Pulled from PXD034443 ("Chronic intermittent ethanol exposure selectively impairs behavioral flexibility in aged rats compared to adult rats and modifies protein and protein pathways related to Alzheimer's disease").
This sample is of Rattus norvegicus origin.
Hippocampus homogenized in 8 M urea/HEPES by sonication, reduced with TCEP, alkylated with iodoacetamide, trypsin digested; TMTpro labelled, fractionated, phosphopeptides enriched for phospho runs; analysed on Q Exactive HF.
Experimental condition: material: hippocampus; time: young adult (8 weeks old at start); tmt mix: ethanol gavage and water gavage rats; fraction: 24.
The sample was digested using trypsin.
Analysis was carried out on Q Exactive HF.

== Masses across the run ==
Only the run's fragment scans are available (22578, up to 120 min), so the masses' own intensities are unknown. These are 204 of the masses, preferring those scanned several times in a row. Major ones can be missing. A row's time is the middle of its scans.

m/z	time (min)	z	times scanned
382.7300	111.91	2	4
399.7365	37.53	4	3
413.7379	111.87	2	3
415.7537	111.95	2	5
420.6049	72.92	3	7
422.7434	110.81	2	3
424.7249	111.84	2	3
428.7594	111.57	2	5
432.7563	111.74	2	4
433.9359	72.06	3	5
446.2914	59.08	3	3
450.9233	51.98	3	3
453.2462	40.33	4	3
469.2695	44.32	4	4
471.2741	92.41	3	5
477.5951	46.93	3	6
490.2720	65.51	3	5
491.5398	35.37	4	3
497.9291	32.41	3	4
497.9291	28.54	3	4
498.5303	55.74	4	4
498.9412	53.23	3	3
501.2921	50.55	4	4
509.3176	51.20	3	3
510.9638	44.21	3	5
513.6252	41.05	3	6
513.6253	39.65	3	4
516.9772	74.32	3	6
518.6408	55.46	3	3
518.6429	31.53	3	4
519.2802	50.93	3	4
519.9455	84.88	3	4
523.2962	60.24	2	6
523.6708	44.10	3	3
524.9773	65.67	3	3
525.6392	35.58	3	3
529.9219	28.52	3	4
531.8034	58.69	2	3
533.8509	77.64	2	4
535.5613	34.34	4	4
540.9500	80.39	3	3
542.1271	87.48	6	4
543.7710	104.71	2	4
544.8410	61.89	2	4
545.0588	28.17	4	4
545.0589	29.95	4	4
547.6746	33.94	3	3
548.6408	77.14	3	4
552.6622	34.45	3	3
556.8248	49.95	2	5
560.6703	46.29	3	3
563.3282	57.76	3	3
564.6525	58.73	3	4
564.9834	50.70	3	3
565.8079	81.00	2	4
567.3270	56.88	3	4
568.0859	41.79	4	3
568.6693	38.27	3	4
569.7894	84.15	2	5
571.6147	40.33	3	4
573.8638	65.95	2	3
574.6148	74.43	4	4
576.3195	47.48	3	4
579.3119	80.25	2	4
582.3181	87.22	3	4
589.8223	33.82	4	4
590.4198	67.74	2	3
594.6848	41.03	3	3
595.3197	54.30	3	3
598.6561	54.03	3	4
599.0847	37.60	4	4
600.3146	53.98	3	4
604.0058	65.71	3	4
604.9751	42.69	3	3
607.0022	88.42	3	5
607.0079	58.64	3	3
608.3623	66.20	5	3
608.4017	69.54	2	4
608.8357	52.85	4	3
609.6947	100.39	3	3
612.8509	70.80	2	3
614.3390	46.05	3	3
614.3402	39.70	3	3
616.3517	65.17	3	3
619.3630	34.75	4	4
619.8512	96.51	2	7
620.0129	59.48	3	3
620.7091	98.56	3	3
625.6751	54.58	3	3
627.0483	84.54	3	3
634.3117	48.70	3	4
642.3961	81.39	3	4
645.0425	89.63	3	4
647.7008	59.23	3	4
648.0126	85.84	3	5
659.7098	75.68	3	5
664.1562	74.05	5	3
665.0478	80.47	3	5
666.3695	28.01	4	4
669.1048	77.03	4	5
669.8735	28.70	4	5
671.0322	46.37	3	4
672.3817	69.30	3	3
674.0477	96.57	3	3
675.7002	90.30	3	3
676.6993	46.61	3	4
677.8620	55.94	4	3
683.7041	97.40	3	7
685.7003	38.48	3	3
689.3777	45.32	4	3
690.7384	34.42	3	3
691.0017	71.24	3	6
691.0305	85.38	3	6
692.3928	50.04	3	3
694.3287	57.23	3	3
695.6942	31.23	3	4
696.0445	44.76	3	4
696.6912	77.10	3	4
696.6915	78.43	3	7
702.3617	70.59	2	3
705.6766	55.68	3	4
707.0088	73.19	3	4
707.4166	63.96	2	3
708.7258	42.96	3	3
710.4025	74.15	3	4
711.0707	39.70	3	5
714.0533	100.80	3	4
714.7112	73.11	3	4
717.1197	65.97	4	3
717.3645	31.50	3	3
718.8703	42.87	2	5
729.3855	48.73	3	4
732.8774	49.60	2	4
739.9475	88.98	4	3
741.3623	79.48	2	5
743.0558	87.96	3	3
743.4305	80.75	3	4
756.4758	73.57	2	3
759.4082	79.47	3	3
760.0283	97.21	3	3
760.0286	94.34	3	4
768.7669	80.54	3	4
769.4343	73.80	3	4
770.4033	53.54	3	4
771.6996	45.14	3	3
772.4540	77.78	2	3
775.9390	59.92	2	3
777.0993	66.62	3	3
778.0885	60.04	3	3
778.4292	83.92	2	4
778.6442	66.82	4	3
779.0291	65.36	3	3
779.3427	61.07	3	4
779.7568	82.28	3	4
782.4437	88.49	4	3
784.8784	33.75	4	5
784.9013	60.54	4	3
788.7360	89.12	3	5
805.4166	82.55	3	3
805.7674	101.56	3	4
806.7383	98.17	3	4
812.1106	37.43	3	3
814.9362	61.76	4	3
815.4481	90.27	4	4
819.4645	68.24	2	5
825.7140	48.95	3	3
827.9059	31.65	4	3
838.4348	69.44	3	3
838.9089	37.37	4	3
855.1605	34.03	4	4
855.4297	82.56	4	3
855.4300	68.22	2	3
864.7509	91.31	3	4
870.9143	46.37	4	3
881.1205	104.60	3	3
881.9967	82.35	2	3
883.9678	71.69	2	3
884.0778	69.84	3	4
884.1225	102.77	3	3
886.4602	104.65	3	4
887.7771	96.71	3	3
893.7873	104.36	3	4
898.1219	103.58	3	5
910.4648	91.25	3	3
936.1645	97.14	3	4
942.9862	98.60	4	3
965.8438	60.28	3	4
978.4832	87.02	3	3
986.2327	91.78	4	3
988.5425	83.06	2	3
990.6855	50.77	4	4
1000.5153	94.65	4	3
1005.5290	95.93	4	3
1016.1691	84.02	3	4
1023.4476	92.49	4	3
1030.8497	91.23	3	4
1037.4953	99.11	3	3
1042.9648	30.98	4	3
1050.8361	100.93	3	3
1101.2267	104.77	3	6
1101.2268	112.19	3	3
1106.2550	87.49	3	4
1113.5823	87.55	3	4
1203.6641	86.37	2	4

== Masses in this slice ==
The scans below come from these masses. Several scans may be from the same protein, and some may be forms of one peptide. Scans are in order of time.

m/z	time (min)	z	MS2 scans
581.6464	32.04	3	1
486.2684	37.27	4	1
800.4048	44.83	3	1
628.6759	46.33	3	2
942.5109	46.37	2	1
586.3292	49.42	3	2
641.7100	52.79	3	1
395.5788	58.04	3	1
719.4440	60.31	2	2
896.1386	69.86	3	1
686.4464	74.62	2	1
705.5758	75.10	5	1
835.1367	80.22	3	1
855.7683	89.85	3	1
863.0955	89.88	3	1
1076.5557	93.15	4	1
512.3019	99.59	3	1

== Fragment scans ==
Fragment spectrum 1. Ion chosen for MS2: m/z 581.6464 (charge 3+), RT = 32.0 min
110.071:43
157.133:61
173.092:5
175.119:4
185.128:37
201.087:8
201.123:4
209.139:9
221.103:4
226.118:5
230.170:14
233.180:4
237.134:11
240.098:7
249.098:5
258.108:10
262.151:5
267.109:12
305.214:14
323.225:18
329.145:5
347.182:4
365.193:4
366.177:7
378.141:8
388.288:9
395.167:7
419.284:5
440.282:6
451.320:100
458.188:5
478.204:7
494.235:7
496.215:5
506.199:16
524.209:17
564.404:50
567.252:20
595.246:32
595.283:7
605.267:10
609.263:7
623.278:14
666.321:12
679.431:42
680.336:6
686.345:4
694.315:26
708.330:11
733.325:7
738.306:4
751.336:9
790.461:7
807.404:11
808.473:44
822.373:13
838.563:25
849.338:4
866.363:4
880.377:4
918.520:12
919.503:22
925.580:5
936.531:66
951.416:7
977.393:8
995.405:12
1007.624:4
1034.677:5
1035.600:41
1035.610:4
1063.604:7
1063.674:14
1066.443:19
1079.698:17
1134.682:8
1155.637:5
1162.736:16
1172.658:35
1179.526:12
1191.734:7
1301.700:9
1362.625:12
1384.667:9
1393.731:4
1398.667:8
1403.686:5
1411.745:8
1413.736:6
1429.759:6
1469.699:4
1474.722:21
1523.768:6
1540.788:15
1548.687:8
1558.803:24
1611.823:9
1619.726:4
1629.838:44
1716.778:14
Ions assigned: 451.320 y1 +K[TMTpro], 564.404 y2 +L, 679.431 y3 +D, 808.473 y4 +E, 936.531 y5 +Q, 1035.600 y6 +V, 1172.658 y7 +H, 1301.700 y8 +E, 1429.759 y9 +Q, 1558.803 y10 +E, 1629.838 y11 +A, 185.128 b2 +IA, 708.330 b6, 807.404 b7 +V, 1179.526 b10 +QED, 790.461 y4-H2O, 918.520 y5-H2O, 919.503 y5-NH3, 1155.637 y7-NH3, 1411.745 y9-H2O, 1540.788 y10-H2O, 1611.823 y11-H2O, 157.133 a2, 680.336 a6, 173.092 internal-AE-CO, 201.087 internal-AE, 209.139 internal-HV-CO, 237.134 internal-HV, 240.098 internal-EQ-H2O, 249.098 internal-EH-H2O, 258.108 internal-EQ, 267.109 internal-EH, 329.145 internal-AEQ, 365.193 internal-HVQ, 366.177 internal-EHV, 395.167 internal-QEH, 458.188 internal-AEQE, 494.235 internal-QEHV, 524.209 internal-EQEH, 110.071 immonium H, 305.214 intact tag
Top candidate: IAEQEHVQEDLK[TMTpro], probability 0.99

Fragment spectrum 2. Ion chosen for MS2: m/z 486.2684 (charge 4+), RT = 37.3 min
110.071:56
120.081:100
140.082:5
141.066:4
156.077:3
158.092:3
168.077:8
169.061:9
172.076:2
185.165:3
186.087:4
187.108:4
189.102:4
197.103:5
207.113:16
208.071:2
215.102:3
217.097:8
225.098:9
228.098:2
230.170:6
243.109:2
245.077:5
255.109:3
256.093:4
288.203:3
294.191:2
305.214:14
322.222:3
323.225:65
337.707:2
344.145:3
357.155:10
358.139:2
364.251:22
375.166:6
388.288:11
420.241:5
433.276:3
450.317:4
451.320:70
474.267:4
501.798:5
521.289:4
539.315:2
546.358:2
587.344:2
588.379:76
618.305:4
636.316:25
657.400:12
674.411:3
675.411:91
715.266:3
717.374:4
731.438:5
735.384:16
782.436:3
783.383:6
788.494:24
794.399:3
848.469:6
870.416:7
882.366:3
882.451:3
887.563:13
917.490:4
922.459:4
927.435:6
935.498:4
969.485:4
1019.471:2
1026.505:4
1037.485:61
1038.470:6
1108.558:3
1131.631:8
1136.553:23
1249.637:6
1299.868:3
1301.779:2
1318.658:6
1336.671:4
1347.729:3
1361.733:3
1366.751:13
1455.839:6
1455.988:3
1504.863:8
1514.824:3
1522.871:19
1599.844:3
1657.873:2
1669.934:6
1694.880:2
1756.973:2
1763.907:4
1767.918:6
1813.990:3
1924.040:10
Ions assigned: 451.320 y1 +K[TMTpro], 588.379 y2 +H, 675.411 y3 +S, 788.494 y4 +I, 887.563 y5 +V, 501.798 y6++ +D, 1131.631 y7 +E, 433.276 b1 +[TMTpro]-Q, 657.400 y3-H2O, 1347.729 y9-H2O, 794.399 b5-NH3, 922.459 b6-H2O, 1037.485 b7-H2O, 1038.470 b7-NH3, 1136.553 b8-H2O, 1249.637 b9-H2O, 1336.671 b10-H2O, 187.108 internal-DV-CO, 197.103 internal-SH-CO, 215.102 internal-DV, 225.098 internal-SH, 245.077 internal-ED, 344.145 internal-EDV, 110.071 immonium H, 120.081 immonium F, 305.214 intact tag
Top candidate: [TMTpro]-QGSFSEDVISHK[TMTpro], probability 0.99

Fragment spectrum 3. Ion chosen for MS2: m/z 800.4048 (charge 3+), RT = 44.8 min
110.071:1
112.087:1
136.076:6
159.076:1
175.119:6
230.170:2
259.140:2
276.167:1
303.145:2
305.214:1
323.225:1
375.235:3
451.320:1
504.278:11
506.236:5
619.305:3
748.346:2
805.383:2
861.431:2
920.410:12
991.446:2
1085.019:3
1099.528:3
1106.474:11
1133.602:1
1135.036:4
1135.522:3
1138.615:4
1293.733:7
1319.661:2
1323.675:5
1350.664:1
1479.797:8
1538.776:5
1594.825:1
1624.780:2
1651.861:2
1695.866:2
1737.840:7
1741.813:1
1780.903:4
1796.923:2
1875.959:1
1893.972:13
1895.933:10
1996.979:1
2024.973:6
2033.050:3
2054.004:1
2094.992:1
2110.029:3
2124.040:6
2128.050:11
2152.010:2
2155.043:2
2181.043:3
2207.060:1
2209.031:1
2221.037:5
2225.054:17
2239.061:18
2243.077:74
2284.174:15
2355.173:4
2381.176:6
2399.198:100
Ions assigned: 175.119 y1 +R, 276.167 y2 +T, 375.235 y3 +V, 504.278 y4 +E, 619.305 y5 +D, 748.346 y6 +E, 861.431 y7 +I, 1293.733 y8 +K[TMTpro], 1479.797 y10 +AD, 1594.825 y11 +D, 1695.866 y12 +T, 1796.923 y13 +T, 1893.972 y14 +P, 2284.174 y17 +AYR, 506.236 b4, 805.383 b7 +PTT, 920.410 b8 +D, 991.446 b9 +A, 1106.474 b10 +D, 1538.776 b11 +K[TMTpro], 1651.861 b12 +I, 1780.903 b13 +E, 1895.933 b14 +D, 2024.973 b15 +E, 2124.040 b16 +V, 259.140 y2-NH3, 1875.959 y14-H2O, 2033.050 y15-NH3, 2207.060 b17-H2O, 159.076 a2, 1996.979 a15, 2399.198 precursor, 112.087 immonium R-NH3, 136.076 immonium Y, 305.214 intact tag
Top candidate: DAYRPTTDADK[TMTpro]IEDEVTR, probability 0.99

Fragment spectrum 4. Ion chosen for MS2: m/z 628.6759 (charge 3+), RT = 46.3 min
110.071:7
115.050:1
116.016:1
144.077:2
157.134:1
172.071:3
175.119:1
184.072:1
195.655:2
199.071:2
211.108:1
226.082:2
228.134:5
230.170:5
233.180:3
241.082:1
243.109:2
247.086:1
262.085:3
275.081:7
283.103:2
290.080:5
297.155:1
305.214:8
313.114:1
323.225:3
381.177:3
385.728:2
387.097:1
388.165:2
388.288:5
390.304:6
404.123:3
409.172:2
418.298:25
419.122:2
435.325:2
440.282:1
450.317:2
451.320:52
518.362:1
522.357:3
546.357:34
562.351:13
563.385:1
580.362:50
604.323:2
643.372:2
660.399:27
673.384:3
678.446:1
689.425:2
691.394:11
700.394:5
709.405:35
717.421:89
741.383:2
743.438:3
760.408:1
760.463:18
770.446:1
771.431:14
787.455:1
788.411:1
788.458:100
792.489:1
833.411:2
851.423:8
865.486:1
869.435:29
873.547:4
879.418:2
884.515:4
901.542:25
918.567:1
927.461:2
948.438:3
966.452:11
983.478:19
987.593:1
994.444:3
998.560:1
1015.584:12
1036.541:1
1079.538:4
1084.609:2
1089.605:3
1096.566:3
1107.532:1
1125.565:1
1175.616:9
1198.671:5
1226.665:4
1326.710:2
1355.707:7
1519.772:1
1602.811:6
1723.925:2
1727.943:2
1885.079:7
Ions assigned: 451.320 y1 +K[TMTpro], 580.362 y2 +E, 709.405 y3 +E, 869.435 y4 +C[Carbamidomethyl], 983.478 y5 +N, 1096.566 y6 +L, 418.298 b1 +[TMTpro]-I, 546.357 b2 +Q, 660.399 b3 +N, 717.421 b4 +G, 788.458 b5 +A, 901.542 b6 +L, 1015.584 b7 +N, 1175.616 b8 +C[Carbamidomethyl], 562.351 y2-H2O, 691.394 y3-H2O, 851.423 y4-H2O, 966.452 y5-NH3, 1079.538 y6-NH3, 643.372 b3-NH3, 700.394 b4-NH3, 770.446 b5-H2O, 771.431 b5-NH3, 884.515 b6-NH3, 998.560 b7-NH3, 390.304 a1, 518.362 a2, 689.425 a4, 760.463 a5, 873.547 a6, 987.593 a7, 144.077 internal-NG-CO, 172.071 internal-NG, 228.134 internal-LN, 243.109 internal-QN, 247.086 internal-NC[Carbamidomethyl]-CO, 262.085 internal-C[Carbamidomethyl]E-CO, 275.081 internal-NC[Carbamidomethyl], 290.080 internal-C[Carbamidomethyl]E, 388.165 internal-LNC[Carbamidomethyl], 404.123 internal-NC[Carbamidomethyl]E, 419.122 internal-C[Carbamidomethyl]EE, 305.214 intact tag
Top candidate: [TMTpro]-IQNGALNC[Carbamidomethyl]EEK[TMTpro], probability 0.99

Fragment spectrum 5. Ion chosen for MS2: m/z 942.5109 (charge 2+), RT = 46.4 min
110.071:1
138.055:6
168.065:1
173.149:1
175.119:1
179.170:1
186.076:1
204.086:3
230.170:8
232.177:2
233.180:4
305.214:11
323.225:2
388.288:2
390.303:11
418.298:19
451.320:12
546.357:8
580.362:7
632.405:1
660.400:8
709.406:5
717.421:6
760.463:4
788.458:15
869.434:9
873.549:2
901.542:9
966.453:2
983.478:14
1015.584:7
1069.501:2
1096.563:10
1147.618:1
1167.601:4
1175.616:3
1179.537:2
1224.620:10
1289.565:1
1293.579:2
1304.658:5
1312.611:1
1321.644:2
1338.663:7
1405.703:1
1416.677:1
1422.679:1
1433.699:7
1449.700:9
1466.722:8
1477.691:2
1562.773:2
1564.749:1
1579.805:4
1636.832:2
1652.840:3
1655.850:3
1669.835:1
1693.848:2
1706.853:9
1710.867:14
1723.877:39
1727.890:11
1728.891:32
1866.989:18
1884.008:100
The same neutral mass as scan 4, at another charge and at about the same time. Recurring here: scan 4's b7, b8, y1, y2, y3, y4, y5 and y6.
Ions assigned: 451.320 y1 +K[TMTpro], 580.362 y2 +E, 709.406 y3 +E, 869.434 y4 +C[Carbamidomethyl], 983.478 y5 +N, 1096.563 y6 +L, 1167.601 y7 +A, 1224.620 y8 +G, 1338.663 y9 +N, 1466.722 y10 +Q, 418.298 b1 +[TMTpro]-I, 546.357 b2 +Q, 660.400 b3 +N, 717.421 b4 +G, 788.458 b5 +A, 901.542 b6 +L, 1015.584 b7 +N, 1175.616 b8 +C[Carbamidomethyl], 1304.658 b9 +E, 1433.699 b10 +E, 966.453 y5-NH3, 1321.644 y9-NH3, 1449.700 y10-NH3, 1416.677 b10-NH3, 390.303 a1, 632.405 a3, 760.463 a5, 873.549 a6, 1147.618 a8, 1405.703 a10, 1884.008 precursor, 305.214 intact tag
Top candidate: [TMTpro]-IQNGALNC[Carbamidomethyl]EEK[TMTpro], probability 0.99

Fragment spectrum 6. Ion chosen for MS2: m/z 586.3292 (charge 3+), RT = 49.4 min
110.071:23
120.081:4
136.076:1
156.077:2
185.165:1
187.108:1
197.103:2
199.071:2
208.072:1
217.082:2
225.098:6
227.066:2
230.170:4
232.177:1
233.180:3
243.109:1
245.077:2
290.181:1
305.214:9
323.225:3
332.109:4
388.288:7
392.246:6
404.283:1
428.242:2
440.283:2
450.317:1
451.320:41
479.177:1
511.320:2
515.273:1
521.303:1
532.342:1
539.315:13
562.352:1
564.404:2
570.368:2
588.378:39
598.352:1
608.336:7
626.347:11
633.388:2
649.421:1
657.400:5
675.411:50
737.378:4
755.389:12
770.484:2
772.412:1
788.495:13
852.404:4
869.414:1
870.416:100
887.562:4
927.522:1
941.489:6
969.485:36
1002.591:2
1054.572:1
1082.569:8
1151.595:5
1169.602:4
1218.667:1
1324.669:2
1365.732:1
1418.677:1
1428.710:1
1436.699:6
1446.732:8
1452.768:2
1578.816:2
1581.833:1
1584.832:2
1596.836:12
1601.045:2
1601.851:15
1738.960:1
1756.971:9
Relative to scan 2, this peptide measures about 185.08 Da lighter. The peaks in common include that scan's y1, y2, y3, y4 and y5.
Ions assigned: 451.320 y1 +K[TMTpro], 588.378 y2 +H, 675.411 y3 +S, 788.495 y4 +I, 887.562 y5 +V, 1002.591 y6 +D, 1218.667 y8 +SE, 1365.732 y9 +F, 392.246 b1 +[TMTpro]-S, 539.315 b2 +F, 626.347 b3 +S, 755.389 b4 +E, 870.416 b5 +D, 969.485 b6 +V, 1082.569 b7 +I, 1169.602 b8 +S, 570.368 y2-H2O, 657.400 y3-H2O, 770.484 y4-H2O, 521.303 b2-H2O, 608.336 b3-H2O, 737.378 b4-H2O, 852.404 b5-H2O, 1151.595 b8-H2O, 511.320 a2, 598.352 a3, 941.489 a6, 1054.572 a7, 1756.971 precursor, 197.103 internal-SH-CO, 199.071 internal-SE-H2O, 217.082 internal-SE, 225.098 internal-SH, 227.066 internal-ED-H2O, 245.077 internal-ED, 332.109 internal-SED, 479.177 internal-FSED, 110.071 immonium H, 120.081 immonium F, 305.214 intact tag
Top candidate: [TMTpro]-SFSEDVISHK[TMTpro], probability 0.99

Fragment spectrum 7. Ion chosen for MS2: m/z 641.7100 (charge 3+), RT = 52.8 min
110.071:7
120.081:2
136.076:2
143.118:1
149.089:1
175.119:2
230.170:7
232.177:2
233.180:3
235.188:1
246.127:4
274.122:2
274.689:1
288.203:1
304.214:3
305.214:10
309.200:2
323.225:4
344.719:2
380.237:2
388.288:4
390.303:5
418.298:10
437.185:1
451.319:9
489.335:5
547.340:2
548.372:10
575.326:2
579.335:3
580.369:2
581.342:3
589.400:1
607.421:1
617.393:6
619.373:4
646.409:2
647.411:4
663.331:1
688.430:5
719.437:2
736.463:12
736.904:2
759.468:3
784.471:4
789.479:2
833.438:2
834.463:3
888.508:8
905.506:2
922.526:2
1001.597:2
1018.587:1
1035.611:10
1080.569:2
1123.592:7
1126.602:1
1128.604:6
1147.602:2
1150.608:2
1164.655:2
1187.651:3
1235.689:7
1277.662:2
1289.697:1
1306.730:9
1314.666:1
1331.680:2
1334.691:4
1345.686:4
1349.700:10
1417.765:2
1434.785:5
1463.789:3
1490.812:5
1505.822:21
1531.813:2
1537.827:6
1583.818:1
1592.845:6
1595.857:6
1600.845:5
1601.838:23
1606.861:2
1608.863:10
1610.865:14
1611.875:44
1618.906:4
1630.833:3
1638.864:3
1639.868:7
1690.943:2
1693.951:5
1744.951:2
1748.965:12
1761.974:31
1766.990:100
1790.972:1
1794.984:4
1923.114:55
Ions assigned: 451.319 y1 +K[TMTpro], 736.463 y3 +RE, 922.526 y5 +AD, 1035.611 y6 +L, 1164.655 y7 +E, 1235.689 y8 +A, 1306.730 y9 +A, 1434.785 y10 +Q, 1505.822 y11 +A, 418.298 b1 +[TMTpro]-I, 489.335 b2 +A, 617.393 b3 +Q, 688.430 b4 +A, 759.468 b5 +A, 888.508 b6 +E, 1001.597 b7 +L, 1187.651 b9 +AD, 736.904 b11++ +RE, 719.437 y3-NH3, 834.463 y4-NH3, 905.506 y5-NH3, 1018.587 y6-NH3, 1289.697 y9-NH3, 1417.765 y10-NH3, 390.303 a1, 589.400 a3, 1923.114 precursor, 305.214 intact tag
Top candidate: [TMTpro]-IAQAAELADREK[TMTpro], probability 0.99

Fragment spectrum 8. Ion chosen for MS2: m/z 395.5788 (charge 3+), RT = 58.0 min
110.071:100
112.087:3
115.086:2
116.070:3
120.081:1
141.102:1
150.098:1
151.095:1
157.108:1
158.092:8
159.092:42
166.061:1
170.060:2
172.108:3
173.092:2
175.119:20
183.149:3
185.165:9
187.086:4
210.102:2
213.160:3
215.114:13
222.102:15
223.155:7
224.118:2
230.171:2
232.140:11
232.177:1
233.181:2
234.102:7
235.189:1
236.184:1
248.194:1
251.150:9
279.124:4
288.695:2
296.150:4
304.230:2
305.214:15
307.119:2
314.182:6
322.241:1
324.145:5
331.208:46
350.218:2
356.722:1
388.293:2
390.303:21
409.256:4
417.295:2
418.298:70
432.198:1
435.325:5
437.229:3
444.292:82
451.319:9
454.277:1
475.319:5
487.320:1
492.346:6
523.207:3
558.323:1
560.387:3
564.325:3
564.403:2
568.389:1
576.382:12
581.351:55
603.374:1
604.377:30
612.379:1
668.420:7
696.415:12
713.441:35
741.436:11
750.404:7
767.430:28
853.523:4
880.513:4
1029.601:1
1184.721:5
Ions assigned: 175.119 y1 +R, 232.140 y2 +G, 331.208 y3 +V, 444.292 y4 +L, 581.351 y5 +H, 767.430 y6 +W, 418.298 b1 +[TMTpro]-L, 604.377 b2 +W, 741.436 b3 +H, 157.108 y1-H2O, 158.092 y1-NH3, 215.114 y2-NH3, 314.182 y3-NH3, 564.325 y5-NH3, 750.404 y6-NH3, 390.303 a1, 576.382 a2, 713.441 a3, 1184.721 precursor, 185.165 internal-LV-CO, 213.160 internal-LV, 223.155 internal-HL-CO, 251.150 internal-HL, 296.150 internal-WH-CO, 324.145 internal-WH, 350.218 internal-HLV, 437.229 internal-WHL, 110.071 immonium H, 112.087 immonium R-NH3, 159.092 immonium W, 305.214 intact tag
Top candidate: [TMTpro]-LWHLVGR, probability 0.99

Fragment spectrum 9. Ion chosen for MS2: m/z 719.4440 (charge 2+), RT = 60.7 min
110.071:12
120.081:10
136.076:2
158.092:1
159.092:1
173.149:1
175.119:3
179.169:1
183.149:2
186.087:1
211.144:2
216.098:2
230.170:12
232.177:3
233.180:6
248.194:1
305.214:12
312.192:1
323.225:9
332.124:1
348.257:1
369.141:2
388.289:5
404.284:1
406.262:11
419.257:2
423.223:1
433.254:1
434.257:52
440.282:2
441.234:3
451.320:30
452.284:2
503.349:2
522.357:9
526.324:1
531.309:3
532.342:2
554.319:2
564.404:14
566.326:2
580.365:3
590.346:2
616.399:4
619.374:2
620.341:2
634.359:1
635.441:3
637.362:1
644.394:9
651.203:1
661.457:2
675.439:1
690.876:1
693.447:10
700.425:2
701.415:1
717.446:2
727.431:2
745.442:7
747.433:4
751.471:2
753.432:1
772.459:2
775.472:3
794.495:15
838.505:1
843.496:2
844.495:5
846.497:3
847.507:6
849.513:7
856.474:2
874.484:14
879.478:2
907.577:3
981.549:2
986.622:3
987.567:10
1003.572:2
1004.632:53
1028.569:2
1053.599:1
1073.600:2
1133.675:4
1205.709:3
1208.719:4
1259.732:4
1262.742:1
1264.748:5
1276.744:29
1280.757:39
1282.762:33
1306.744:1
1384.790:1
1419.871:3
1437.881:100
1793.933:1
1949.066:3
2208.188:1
Ions assigned: 451.320 y1 +K[TMTpro], 564.404 y2 +L, 693.447 y3 +E, 794.495 y4 +T, 907.577 y5 +L, 1004.632 y6 +P, 434.257 b1 +[TMTpro]-E, 531.309 b2 +P, 644.394 b3 +L, 745.442 b4 +T, 874.484 b5 +E, 987.567 b6 +L, 675.439 y3-H2O, 986.622 y6-H2O, 727.431 b4-H2O, 856.474 b5-H2O, 406.262 a1, 616.399 a3, 717.446 a4, 1437.881 precursor, 312.192 internal-PLT, 441.234 internal-PLTE, 554.319 internal-PLTEL, 305.214 intact tag
Top candidate: [TMTpro]-EPLTELK[TMTpro], probability 0.99

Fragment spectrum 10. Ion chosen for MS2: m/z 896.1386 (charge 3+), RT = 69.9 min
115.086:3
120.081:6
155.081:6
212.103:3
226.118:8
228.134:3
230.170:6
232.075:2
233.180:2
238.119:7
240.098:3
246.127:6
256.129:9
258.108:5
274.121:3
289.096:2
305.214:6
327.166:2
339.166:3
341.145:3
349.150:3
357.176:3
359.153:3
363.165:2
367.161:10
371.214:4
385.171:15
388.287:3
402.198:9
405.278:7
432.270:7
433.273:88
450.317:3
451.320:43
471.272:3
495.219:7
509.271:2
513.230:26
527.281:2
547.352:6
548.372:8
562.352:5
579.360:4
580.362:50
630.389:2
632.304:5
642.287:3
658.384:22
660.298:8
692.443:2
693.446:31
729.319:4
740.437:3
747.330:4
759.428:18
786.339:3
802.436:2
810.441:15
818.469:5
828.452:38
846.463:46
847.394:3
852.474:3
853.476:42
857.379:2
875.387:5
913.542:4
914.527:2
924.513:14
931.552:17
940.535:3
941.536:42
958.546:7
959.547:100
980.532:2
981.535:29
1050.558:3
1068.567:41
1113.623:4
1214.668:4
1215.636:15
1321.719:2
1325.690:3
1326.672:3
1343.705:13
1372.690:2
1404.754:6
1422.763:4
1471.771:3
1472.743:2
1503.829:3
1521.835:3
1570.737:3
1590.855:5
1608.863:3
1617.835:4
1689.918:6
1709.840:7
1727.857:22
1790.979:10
Ions assigned: 451.320 y1 +K[TMTpro], 580.362 y2 +E, 693.446 y3 +L, 853.476 y4 +C[Carbamidomethyl], 924.513 y5 +A, 981.535 y6 +G, 1068.567 y7 +S, 1215.636 y8 +F, 1472.743 y10 +EQ, 1727.857 y13 +PGT, 433.273 b1 +[TMTpro]-Q, 658.384 b3 +PQ, 759.428 b4 +T, 846.463 b5 +S, 959.547 b6 +L, 1113.623 b8 +PG, 1214.668 b9 +T, 1343.705 b10 +E, 1471.771 b11 +Q, 562.352 y2-H2O, 1050.558 y7-H2O, 1709.840 y13-H2O, 828.452 b5-H2O, 941.536 b6-H2O, 1325.690 b10-H2O, 405.278 a1, 630.389 a3, 818.469 a5, 931.552 a6, 155.081 internal-PG, 226.118 internal-PQ, 232.075 internal-AC[Carbamidomethyl], 238.119 internal-PGT-H2O, 240.098 internal-EQ-H2O, 246.127 internal-C[Carbamidomethyl]L-CO, 256.129 internal-PGT, 258.108 internal-EQ, 274.121 internal-C[Carbamidomethyl]L, 289.096 internal-GAC[Carbamidomethyl], 327.166 internal-PQT, 341.145 internal-TEQ-H2O, 359.153 internal-TEQ, 363.165 internal-QFS, 385.171 internal-PGTE, 513.230 internal-PGTEQ, 527.281 internal-PQTSL, 660.298 internal-PGTEQF, 120.081 immonium F, 305.214 intact tag
Top candidate: [TMTpro]-QPQTSLPGTEQFSGAC[Carbamidomethyl]LEK[TMTpro], probability 0.99

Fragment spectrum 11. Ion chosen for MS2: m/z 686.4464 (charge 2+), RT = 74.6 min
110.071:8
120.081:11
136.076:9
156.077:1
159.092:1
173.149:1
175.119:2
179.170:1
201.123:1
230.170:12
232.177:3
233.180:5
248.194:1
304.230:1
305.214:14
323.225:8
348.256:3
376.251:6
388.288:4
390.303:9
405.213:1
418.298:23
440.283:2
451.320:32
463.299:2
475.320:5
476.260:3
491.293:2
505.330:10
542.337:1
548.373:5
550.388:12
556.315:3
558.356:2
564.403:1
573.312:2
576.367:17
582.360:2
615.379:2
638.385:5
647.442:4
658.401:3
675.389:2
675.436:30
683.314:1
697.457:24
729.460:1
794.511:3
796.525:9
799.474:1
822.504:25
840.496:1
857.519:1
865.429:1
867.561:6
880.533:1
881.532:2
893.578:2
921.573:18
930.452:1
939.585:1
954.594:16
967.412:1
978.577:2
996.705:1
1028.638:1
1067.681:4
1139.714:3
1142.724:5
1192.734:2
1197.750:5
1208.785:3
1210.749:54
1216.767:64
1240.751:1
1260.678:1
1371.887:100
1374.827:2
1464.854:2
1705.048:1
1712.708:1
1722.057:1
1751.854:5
Ions assigned: 451.320 y1 +K[TMTpro], 550.388 y2 +V, 697.457 y3 +F, 796.525 y4 +V, 867.561 y5 +A, 954.594 y6 +S, 418.298 b1 +[TMTpro]-L, 505.330 b2 +S, 576.367 b3 +A, 675.436 b4 +V, 822.504 b5 +F, 921.573 b6 +V, 558.356 b3-H2O, 390.303 a1, 548.373 a3, 647.442 a4, 794.511 a5, 893.578 a6, 1371.887 precursor, 405.213 internal-SAVF, 120.081 immonium F, 305.214 intact tag
Top candidate: [TMTpro]-LSAVFVK[TMTpro], probability 0.99

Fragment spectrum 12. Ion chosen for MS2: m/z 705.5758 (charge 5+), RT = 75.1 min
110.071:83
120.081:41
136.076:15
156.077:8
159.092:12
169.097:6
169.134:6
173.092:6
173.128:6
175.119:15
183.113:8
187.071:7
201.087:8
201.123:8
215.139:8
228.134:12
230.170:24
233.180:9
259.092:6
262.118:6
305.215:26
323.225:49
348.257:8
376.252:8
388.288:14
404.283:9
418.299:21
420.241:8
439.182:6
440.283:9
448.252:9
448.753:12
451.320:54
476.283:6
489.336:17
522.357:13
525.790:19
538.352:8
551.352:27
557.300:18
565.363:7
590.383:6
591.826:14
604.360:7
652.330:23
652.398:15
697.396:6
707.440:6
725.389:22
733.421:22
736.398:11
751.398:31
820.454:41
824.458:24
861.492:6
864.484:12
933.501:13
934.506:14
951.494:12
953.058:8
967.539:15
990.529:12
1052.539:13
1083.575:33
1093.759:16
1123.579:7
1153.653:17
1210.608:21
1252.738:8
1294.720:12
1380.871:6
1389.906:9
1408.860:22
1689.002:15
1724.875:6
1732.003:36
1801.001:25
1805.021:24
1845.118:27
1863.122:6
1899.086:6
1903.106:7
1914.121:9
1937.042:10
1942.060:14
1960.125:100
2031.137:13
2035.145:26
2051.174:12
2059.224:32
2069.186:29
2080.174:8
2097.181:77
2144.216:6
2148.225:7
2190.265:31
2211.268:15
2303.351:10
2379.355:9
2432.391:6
Ions assigned: no ion series assigned
Top candidate: unidentified

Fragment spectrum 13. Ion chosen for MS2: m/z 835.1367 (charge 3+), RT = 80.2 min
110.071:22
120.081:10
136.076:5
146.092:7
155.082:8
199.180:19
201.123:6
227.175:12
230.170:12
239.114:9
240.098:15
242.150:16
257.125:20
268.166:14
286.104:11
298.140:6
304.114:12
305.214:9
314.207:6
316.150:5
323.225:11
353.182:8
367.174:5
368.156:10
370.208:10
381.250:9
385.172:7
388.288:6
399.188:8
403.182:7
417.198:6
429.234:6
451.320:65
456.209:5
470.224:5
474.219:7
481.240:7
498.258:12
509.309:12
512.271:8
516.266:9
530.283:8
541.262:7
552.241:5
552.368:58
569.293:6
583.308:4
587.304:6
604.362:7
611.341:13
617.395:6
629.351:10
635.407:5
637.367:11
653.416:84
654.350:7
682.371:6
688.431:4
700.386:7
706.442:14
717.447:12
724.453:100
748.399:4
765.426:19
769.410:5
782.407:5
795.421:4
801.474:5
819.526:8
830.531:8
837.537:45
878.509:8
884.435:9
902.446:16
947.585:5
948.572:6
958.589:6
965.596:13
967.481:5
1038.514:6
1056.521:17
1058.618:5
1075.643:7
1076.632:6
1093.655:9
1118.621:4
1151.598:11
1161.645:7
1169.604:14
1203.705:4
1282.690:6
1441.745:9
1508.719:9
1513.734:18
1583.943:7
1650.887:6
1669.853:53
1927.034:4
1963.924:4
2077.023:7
Ions assigned: 451.320 y1 +K[TMTpro], 552.368 y2 +T, 653.416 y3 +T, 724.453 y4 +A, 837.537 y5 +L, 965.596 y6 +Q, 1093.655 y7 +Q, 801.474 y12++, 227.175 b2 +LL, 314.207 b3 +S, 429.234 b4 +D, 530.283 b5 +T, 629.351 b6 +V, 700.386 b7 +A, 902.446 b9 +SD, 1056.521 b11 +PG, 1169.604 b12 +I, 1282.690 b13 +L, 635.407 y3-H2O, 706.442 y4-H2O, 819.526 y5-H2O, 947.585 y6-H2O, 948.572 y6-NH3, 1075.643 y7-H2O, 1076.632 y7-NH3, 1203.705 y8-H2O, 1583.943 y12-H2O, 512.271 b5-H2O, 611.341 b6-H2O, 682.371 b7-H2O, 769.410 b8-H2O, 884.435 b9-H2O, 1038.514 b11-H2O, 1151.598 b12-H2O, 199.180 a2, 155.082 internal-PG, 201.123 internal-LS, 242.150 internal-LQ, 257.125 internal-QQ, 268.166 internal-PGI, 286.104 internal-SDT-H2O, 298.140 internal-LSD-H2O, 304.114 internal-SDT, 316.150 internal-LSD, 370.208 internal-LQQ, 381.250 internal-PGIL, 403.182 internal-SDTV, 417.198 internal-LSDT, 509.309 internal-PGILQ, 637.367 internal-PGILQQ, 305.214 intact tag
Top candidate: LLSDTVASDPGILQQQLATTK[TMTpro], probability 0.99

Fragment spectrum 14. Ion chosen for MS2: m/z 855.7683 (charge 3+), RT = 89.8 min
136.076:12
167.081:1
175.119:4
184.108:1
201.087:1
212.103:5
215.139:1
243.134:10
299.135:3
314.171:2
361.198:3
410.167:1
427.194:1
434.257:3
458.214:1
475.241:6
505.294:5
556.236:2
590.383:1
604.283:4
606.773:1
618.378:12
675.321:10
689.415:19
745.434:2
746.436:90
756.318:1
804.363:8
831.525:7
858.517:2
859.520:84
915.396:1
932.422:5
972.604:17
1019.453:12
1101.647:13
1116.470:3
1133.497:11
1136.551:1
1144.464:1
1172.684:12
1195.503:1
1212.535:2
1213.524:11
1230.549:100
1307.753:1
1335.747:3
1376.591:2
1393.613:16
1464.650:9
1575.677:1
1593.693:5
Ions assigned: 175.119 y1 +R, 361.198 y2 +W, 475.241 y3 +N, 604.283 y4 +E, 675.321 y5 +A, 804.363 y6 +E, 932.422 y7 +Q, 1019.453 y8 +S, 1133.497 y9 +N, 1230.549 y10 +P, 1393.613 y11 +Y, 1464.650 y12 +A, 1593.693 y13 +E, 434.257 b1 +[TMTpro]-E, 505.294 b2 +A, 618.378 b3 +L, 689.415 b4 +A, 746.436 b5 +G, 859.520 b6 +L, 972.604 b7 +L, 1101.647 b8 +E, 1172.684 b9 +A, 1335.747 b10 +Y, 458.214 y3-NH3, 915.396 y7-NH3, 1116.470 y9-NH3, 1212.535 y10-H2O, 1213.524 y10-NH3, 606.773 y10-H2O++, 1376.591 y11-NH3, 1575.677 y13-H2O, 590.383 a3, 831.525 a6, 1307.753 a10, 184.108 internal-PN-CO, 201.087 internal-EA, 212.103 internal-PN, 215.139 internal-LE-CO, 243.134 internal-LE, 299.135 internal-PNS, 314.171 internal-LEA, 427.194 internal-PNSQ, 556.236 internal-PNSQE, 136.076 immonium Y
Top candidate: [TMTpro]-EALAGLLEAYPNSQEAENWR, probability 0.99

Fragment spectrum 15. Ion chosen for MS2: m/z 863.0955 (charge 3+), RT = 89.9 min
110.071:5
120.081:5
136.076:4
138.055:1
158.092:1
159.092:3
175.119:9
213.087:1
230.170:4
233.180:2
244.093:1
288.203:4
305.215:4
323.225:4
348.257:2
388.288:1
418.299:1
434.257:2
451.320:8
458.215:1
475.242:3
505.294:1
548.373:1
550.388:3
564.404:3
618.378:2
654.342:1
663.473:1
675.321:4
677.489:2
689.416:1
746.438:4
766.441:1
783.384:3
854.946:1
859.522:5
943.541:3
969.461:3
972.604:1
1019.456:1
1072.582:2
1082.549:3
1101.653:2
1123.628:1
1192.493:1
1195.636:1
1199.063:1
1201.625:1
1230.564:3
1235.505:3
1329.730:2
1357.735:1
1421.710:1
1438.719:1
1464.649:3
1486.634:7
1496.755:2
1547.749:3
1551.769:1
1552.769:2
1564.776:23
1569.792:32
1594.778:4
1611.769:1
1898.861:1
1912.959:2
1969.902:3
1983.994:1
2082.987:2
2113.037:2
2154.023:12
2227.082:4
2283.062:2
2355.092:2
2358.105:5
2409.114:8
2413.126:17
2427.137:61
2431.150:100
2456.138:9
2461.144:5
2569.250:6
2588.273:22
Against scan 14, the neutral mass is about 21.98 Da heavier. The peaks in common include that scan's b5, b6, b7, y1, y3, y5, y8 and y12. Shifted by that mass: that scan's b8 to 1123.628, b10 to 1357.735.
Ions assigned: 175.119 y1 +R, 475.242 y3 +NW, 675.321 y5 +AE, 1019.456 y8 +SQE, 1464.649 y12, 1898.861 y16, 1969.902 y17 +A, 2082.987 y18 +L, 2154.023 y19 +A, 434.257 b1 +[TMTpro]-E, 505.294 b2 +A, 618.378 b3 +L, 689.416 b4 +A, 746.438 b5 +G, 859.522 b6 +L, 972.604 b7 +L, 1123.628 b8 +E[Cation:Na], 1357.735 b10 +AY, 1912.959 b15, 1983.994 b16 +A, 2113.037 b17 +E, 2227.082 b18 +N, 158.092 y1-NH3, 458.215 y3-NH3, 1329.730 a10, 136.076 immonium Y, 159.092 immonium W, 305.215 intact tag
Top candidate: [TMTpro]-EALAGLLEAYPNSQEAENWR, carrying a sodium ion in place of a proton (+21.982 Da) at an undetermined site, probability 0.90

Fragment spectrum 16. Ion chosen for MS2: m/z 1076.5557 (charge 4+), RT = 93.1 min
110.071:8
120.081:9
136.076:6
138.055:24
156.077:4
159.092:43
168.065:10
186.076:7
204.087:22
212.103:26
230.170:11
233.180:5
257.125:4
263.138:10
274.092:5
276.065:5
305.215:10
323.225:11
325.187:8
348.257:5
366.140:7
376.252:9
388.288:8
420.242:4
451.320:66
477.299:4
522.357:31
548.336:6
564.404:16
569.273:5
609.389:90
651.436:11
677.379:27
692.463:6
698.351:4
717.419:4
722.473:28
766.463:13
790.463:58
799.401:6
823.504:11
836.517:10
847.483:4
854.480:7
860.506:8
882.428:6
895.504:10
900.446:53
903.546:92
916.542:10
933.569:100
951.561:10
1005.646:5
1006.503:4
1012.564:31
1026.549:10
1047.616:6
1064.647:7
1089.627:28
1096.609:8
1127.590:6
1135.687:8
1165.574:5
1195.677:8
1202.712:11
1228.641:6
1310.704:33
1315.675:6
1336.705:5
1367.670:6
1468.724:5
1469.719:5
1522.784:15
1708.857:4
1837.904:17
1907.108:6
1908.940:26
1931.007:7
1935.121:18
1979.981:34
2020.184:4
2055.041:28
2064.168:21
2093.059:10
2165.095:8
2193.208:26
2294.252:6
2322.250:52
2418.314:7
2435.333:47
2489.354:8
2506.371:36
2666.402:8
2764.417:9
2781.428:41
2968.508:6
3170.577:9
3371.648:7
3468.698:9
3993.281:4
Ions assigned: 451.320 y1 +K[TMTpro], 522.357 y2 +A, 609.389 y3 +S, 722.473 y4 +I, 836.517 y5 +N, 933.569 y6 +P, 1047.616 y7 +N, 1336.705 y10 +SDS, 1522.784 y11 +W, 376.252 b1 +[TMTpro]-A, 477.299 b2 +T, 548.336 b3 +A, 677.379 b4 +E, 790.463 b5 +L, 903.546 b6 +I, 1089.627 b7 +W, 1202.712 b8 +L, 1935.121 b12, 2064.168 b13 +E, 2193.208 b14 +E, 2322.250 b15 +E, 2435.333 b16 +L, 2506.371 b17 +A, 2666.402 b18 +C[Carbamidomethyl], 2781.428 b19 +D, 916.542 y6-NH3, 2418.314 b16-NH3, 2489.354 b17-NH3, 2764.417 b19-NH3, 348.257 a1, 2294.252 a15, 212.103 internal-NP, 276.065 internal-C[Carbamidomethyl]D, 325.187 internal-PNI, 159.092 immonium W, 305.215 intact tag
Top candidate: [TMTpro]-ATAELIWLNGK[TMTpro]EEEELAC[Carbamidomethyl]DWSDSNPNISAK[TMTpro], probability 0.99

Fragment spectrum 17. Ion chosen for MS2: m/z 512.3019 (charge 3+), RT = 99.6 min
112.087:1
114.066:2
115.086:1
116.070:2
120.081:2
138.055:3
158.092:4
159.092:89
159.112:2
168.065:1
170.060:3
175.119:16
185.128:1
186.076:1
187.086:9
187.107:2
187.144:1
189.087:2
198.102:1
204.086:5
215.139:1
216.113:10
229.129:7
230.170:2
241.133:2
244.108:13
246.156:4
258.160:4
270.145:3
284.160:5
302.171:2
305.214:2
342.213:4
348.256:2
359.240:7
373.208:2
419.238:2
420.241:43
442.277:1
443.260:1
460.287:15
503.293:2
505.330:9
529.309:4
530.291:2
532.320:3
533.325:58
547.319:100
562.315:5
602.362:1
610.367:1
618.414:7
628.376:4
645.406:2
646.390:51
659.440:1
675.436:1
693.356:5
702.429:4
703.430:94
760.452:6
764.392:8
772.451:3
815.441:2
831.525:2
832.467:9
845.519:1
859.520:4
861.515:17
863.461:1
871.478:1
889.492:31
Ions assigned: 175.119 y1 +R, 246.156 y2 +A, 359.240 y3 +L, 460.287 y4 +T, 547.319 y5 +S, 646.390 y6 +V, 832.467 y7 +W, 889.492 y8 +G, 420.241 b1 +[TMTpro]-D, 533.325 b2 +L, 703.430 b4 +LG, 158.092 y1-NH3, 229.129 y2-NH3, 342.213 y3-NH3, 442.277 y4-H2O, 443.260 y4-NH3, 529.309 y5-H2O, 530.291 y5-NH3, 628.376 y6-H2O, 815.441 y7-NH3, 871.478 y8-H2O, 505.330 a2, 618.414 a3, 675.436 a4, 159.112 internal-VS-CO, 185.128 internal-LA, 187.107 internal-VS, 187.144 internal-TL-CO, 189.087 internal-ST, 215.139 internal-TL, 216.113 internal-GW-CO, 244.108 internal-GW, 284.160 internal-STL-H2O, 302.171 internal-STL, 373.208 internal-STLA, 112.087 immonium R-NH3, 159.092 immonium W, 305.214 intact tag
Top candidate: [TMTpro]-DLLGWVSTLAR, probability 0.99

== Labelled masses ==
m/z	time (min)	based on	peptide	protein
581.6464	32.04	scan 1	IAEQEHVQEDLK[TMTpro]	Macf1
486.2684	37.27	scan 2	[TMTpro]-QGSFSEDVISHK[TMTpro]	Macf1
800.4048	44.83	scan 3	DAYRPTTDADK[TMTpro]IEDEVTR	Macf1
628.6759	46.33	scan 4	[TMTpro]-IQNGALNC[Carbamidomethyl]EEK[TMTpro]	Macf1
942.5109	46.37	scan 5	[TMTpro]-IQNGALNC[Carbamidomethyl]EEK[TMTpro]	Macf1
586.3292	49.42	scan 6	[TMTpro]-SFSEDVISHK[TMTpro]	Macf1
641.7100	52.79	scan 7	[TMTpro]-IAQAAELADREK[TMTpro]	Macf1
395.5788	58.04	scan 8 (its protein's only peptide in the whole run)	[TMTpro]-LWHLVGR	Wdr6 (rests on one peptide)
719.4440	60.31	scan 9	[TMTpro]-EPLTELK[TMTpro]	Macf1
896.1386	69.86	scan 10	[TMTpro]-QPQTSLPGTEQFSGAC[Carbamidomethyl]LEK[TMTpro]	Macf1
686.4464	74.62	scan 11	[TMTpro]-LSAVFVK[TMTpro]	Macf1
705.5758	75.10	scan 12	unknown	-
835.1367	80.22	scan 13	LLSDTVASDPGILQQQLATTK[TMTpro]	Macf1
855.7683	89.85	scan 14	[TMTpro]-EALAGLLEAYPNSQEAENWR	Macf1
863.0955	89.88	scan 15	[TMTpro]-EALAGLLEAYPNSQEAENWR with a sodium ion in place of a proton (+21.982 Da) (unlocalised)	Macf1
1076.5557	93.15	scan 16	[TMTpro]-ATAELIWLNGK[TMTpro]EEEELAC[Carbamidomethyl]DWSDSNPNISAK[TMTpro]	Macf1
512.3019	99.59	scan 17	[TMTpro]-DLLGWVSTLAR	Macf1

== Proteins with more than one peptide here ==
- Scans 1, 2, 3, 4, 5, 6, 7, 9, 10, 11, 13, 14, 15, 16 and 17: 13 peptides of Microtubule-actin cross-linking factor 1 (Macf1, D3ZHV2). These scans cover residues 436-446, 689-718, 1091-1102, 1433-1443, 1701-1719, 1858-1869, 1958-1978, 2462-2481, 3344-3355, 3518-3524, 4237-4243 and 5153-5170 of its 5430 residues.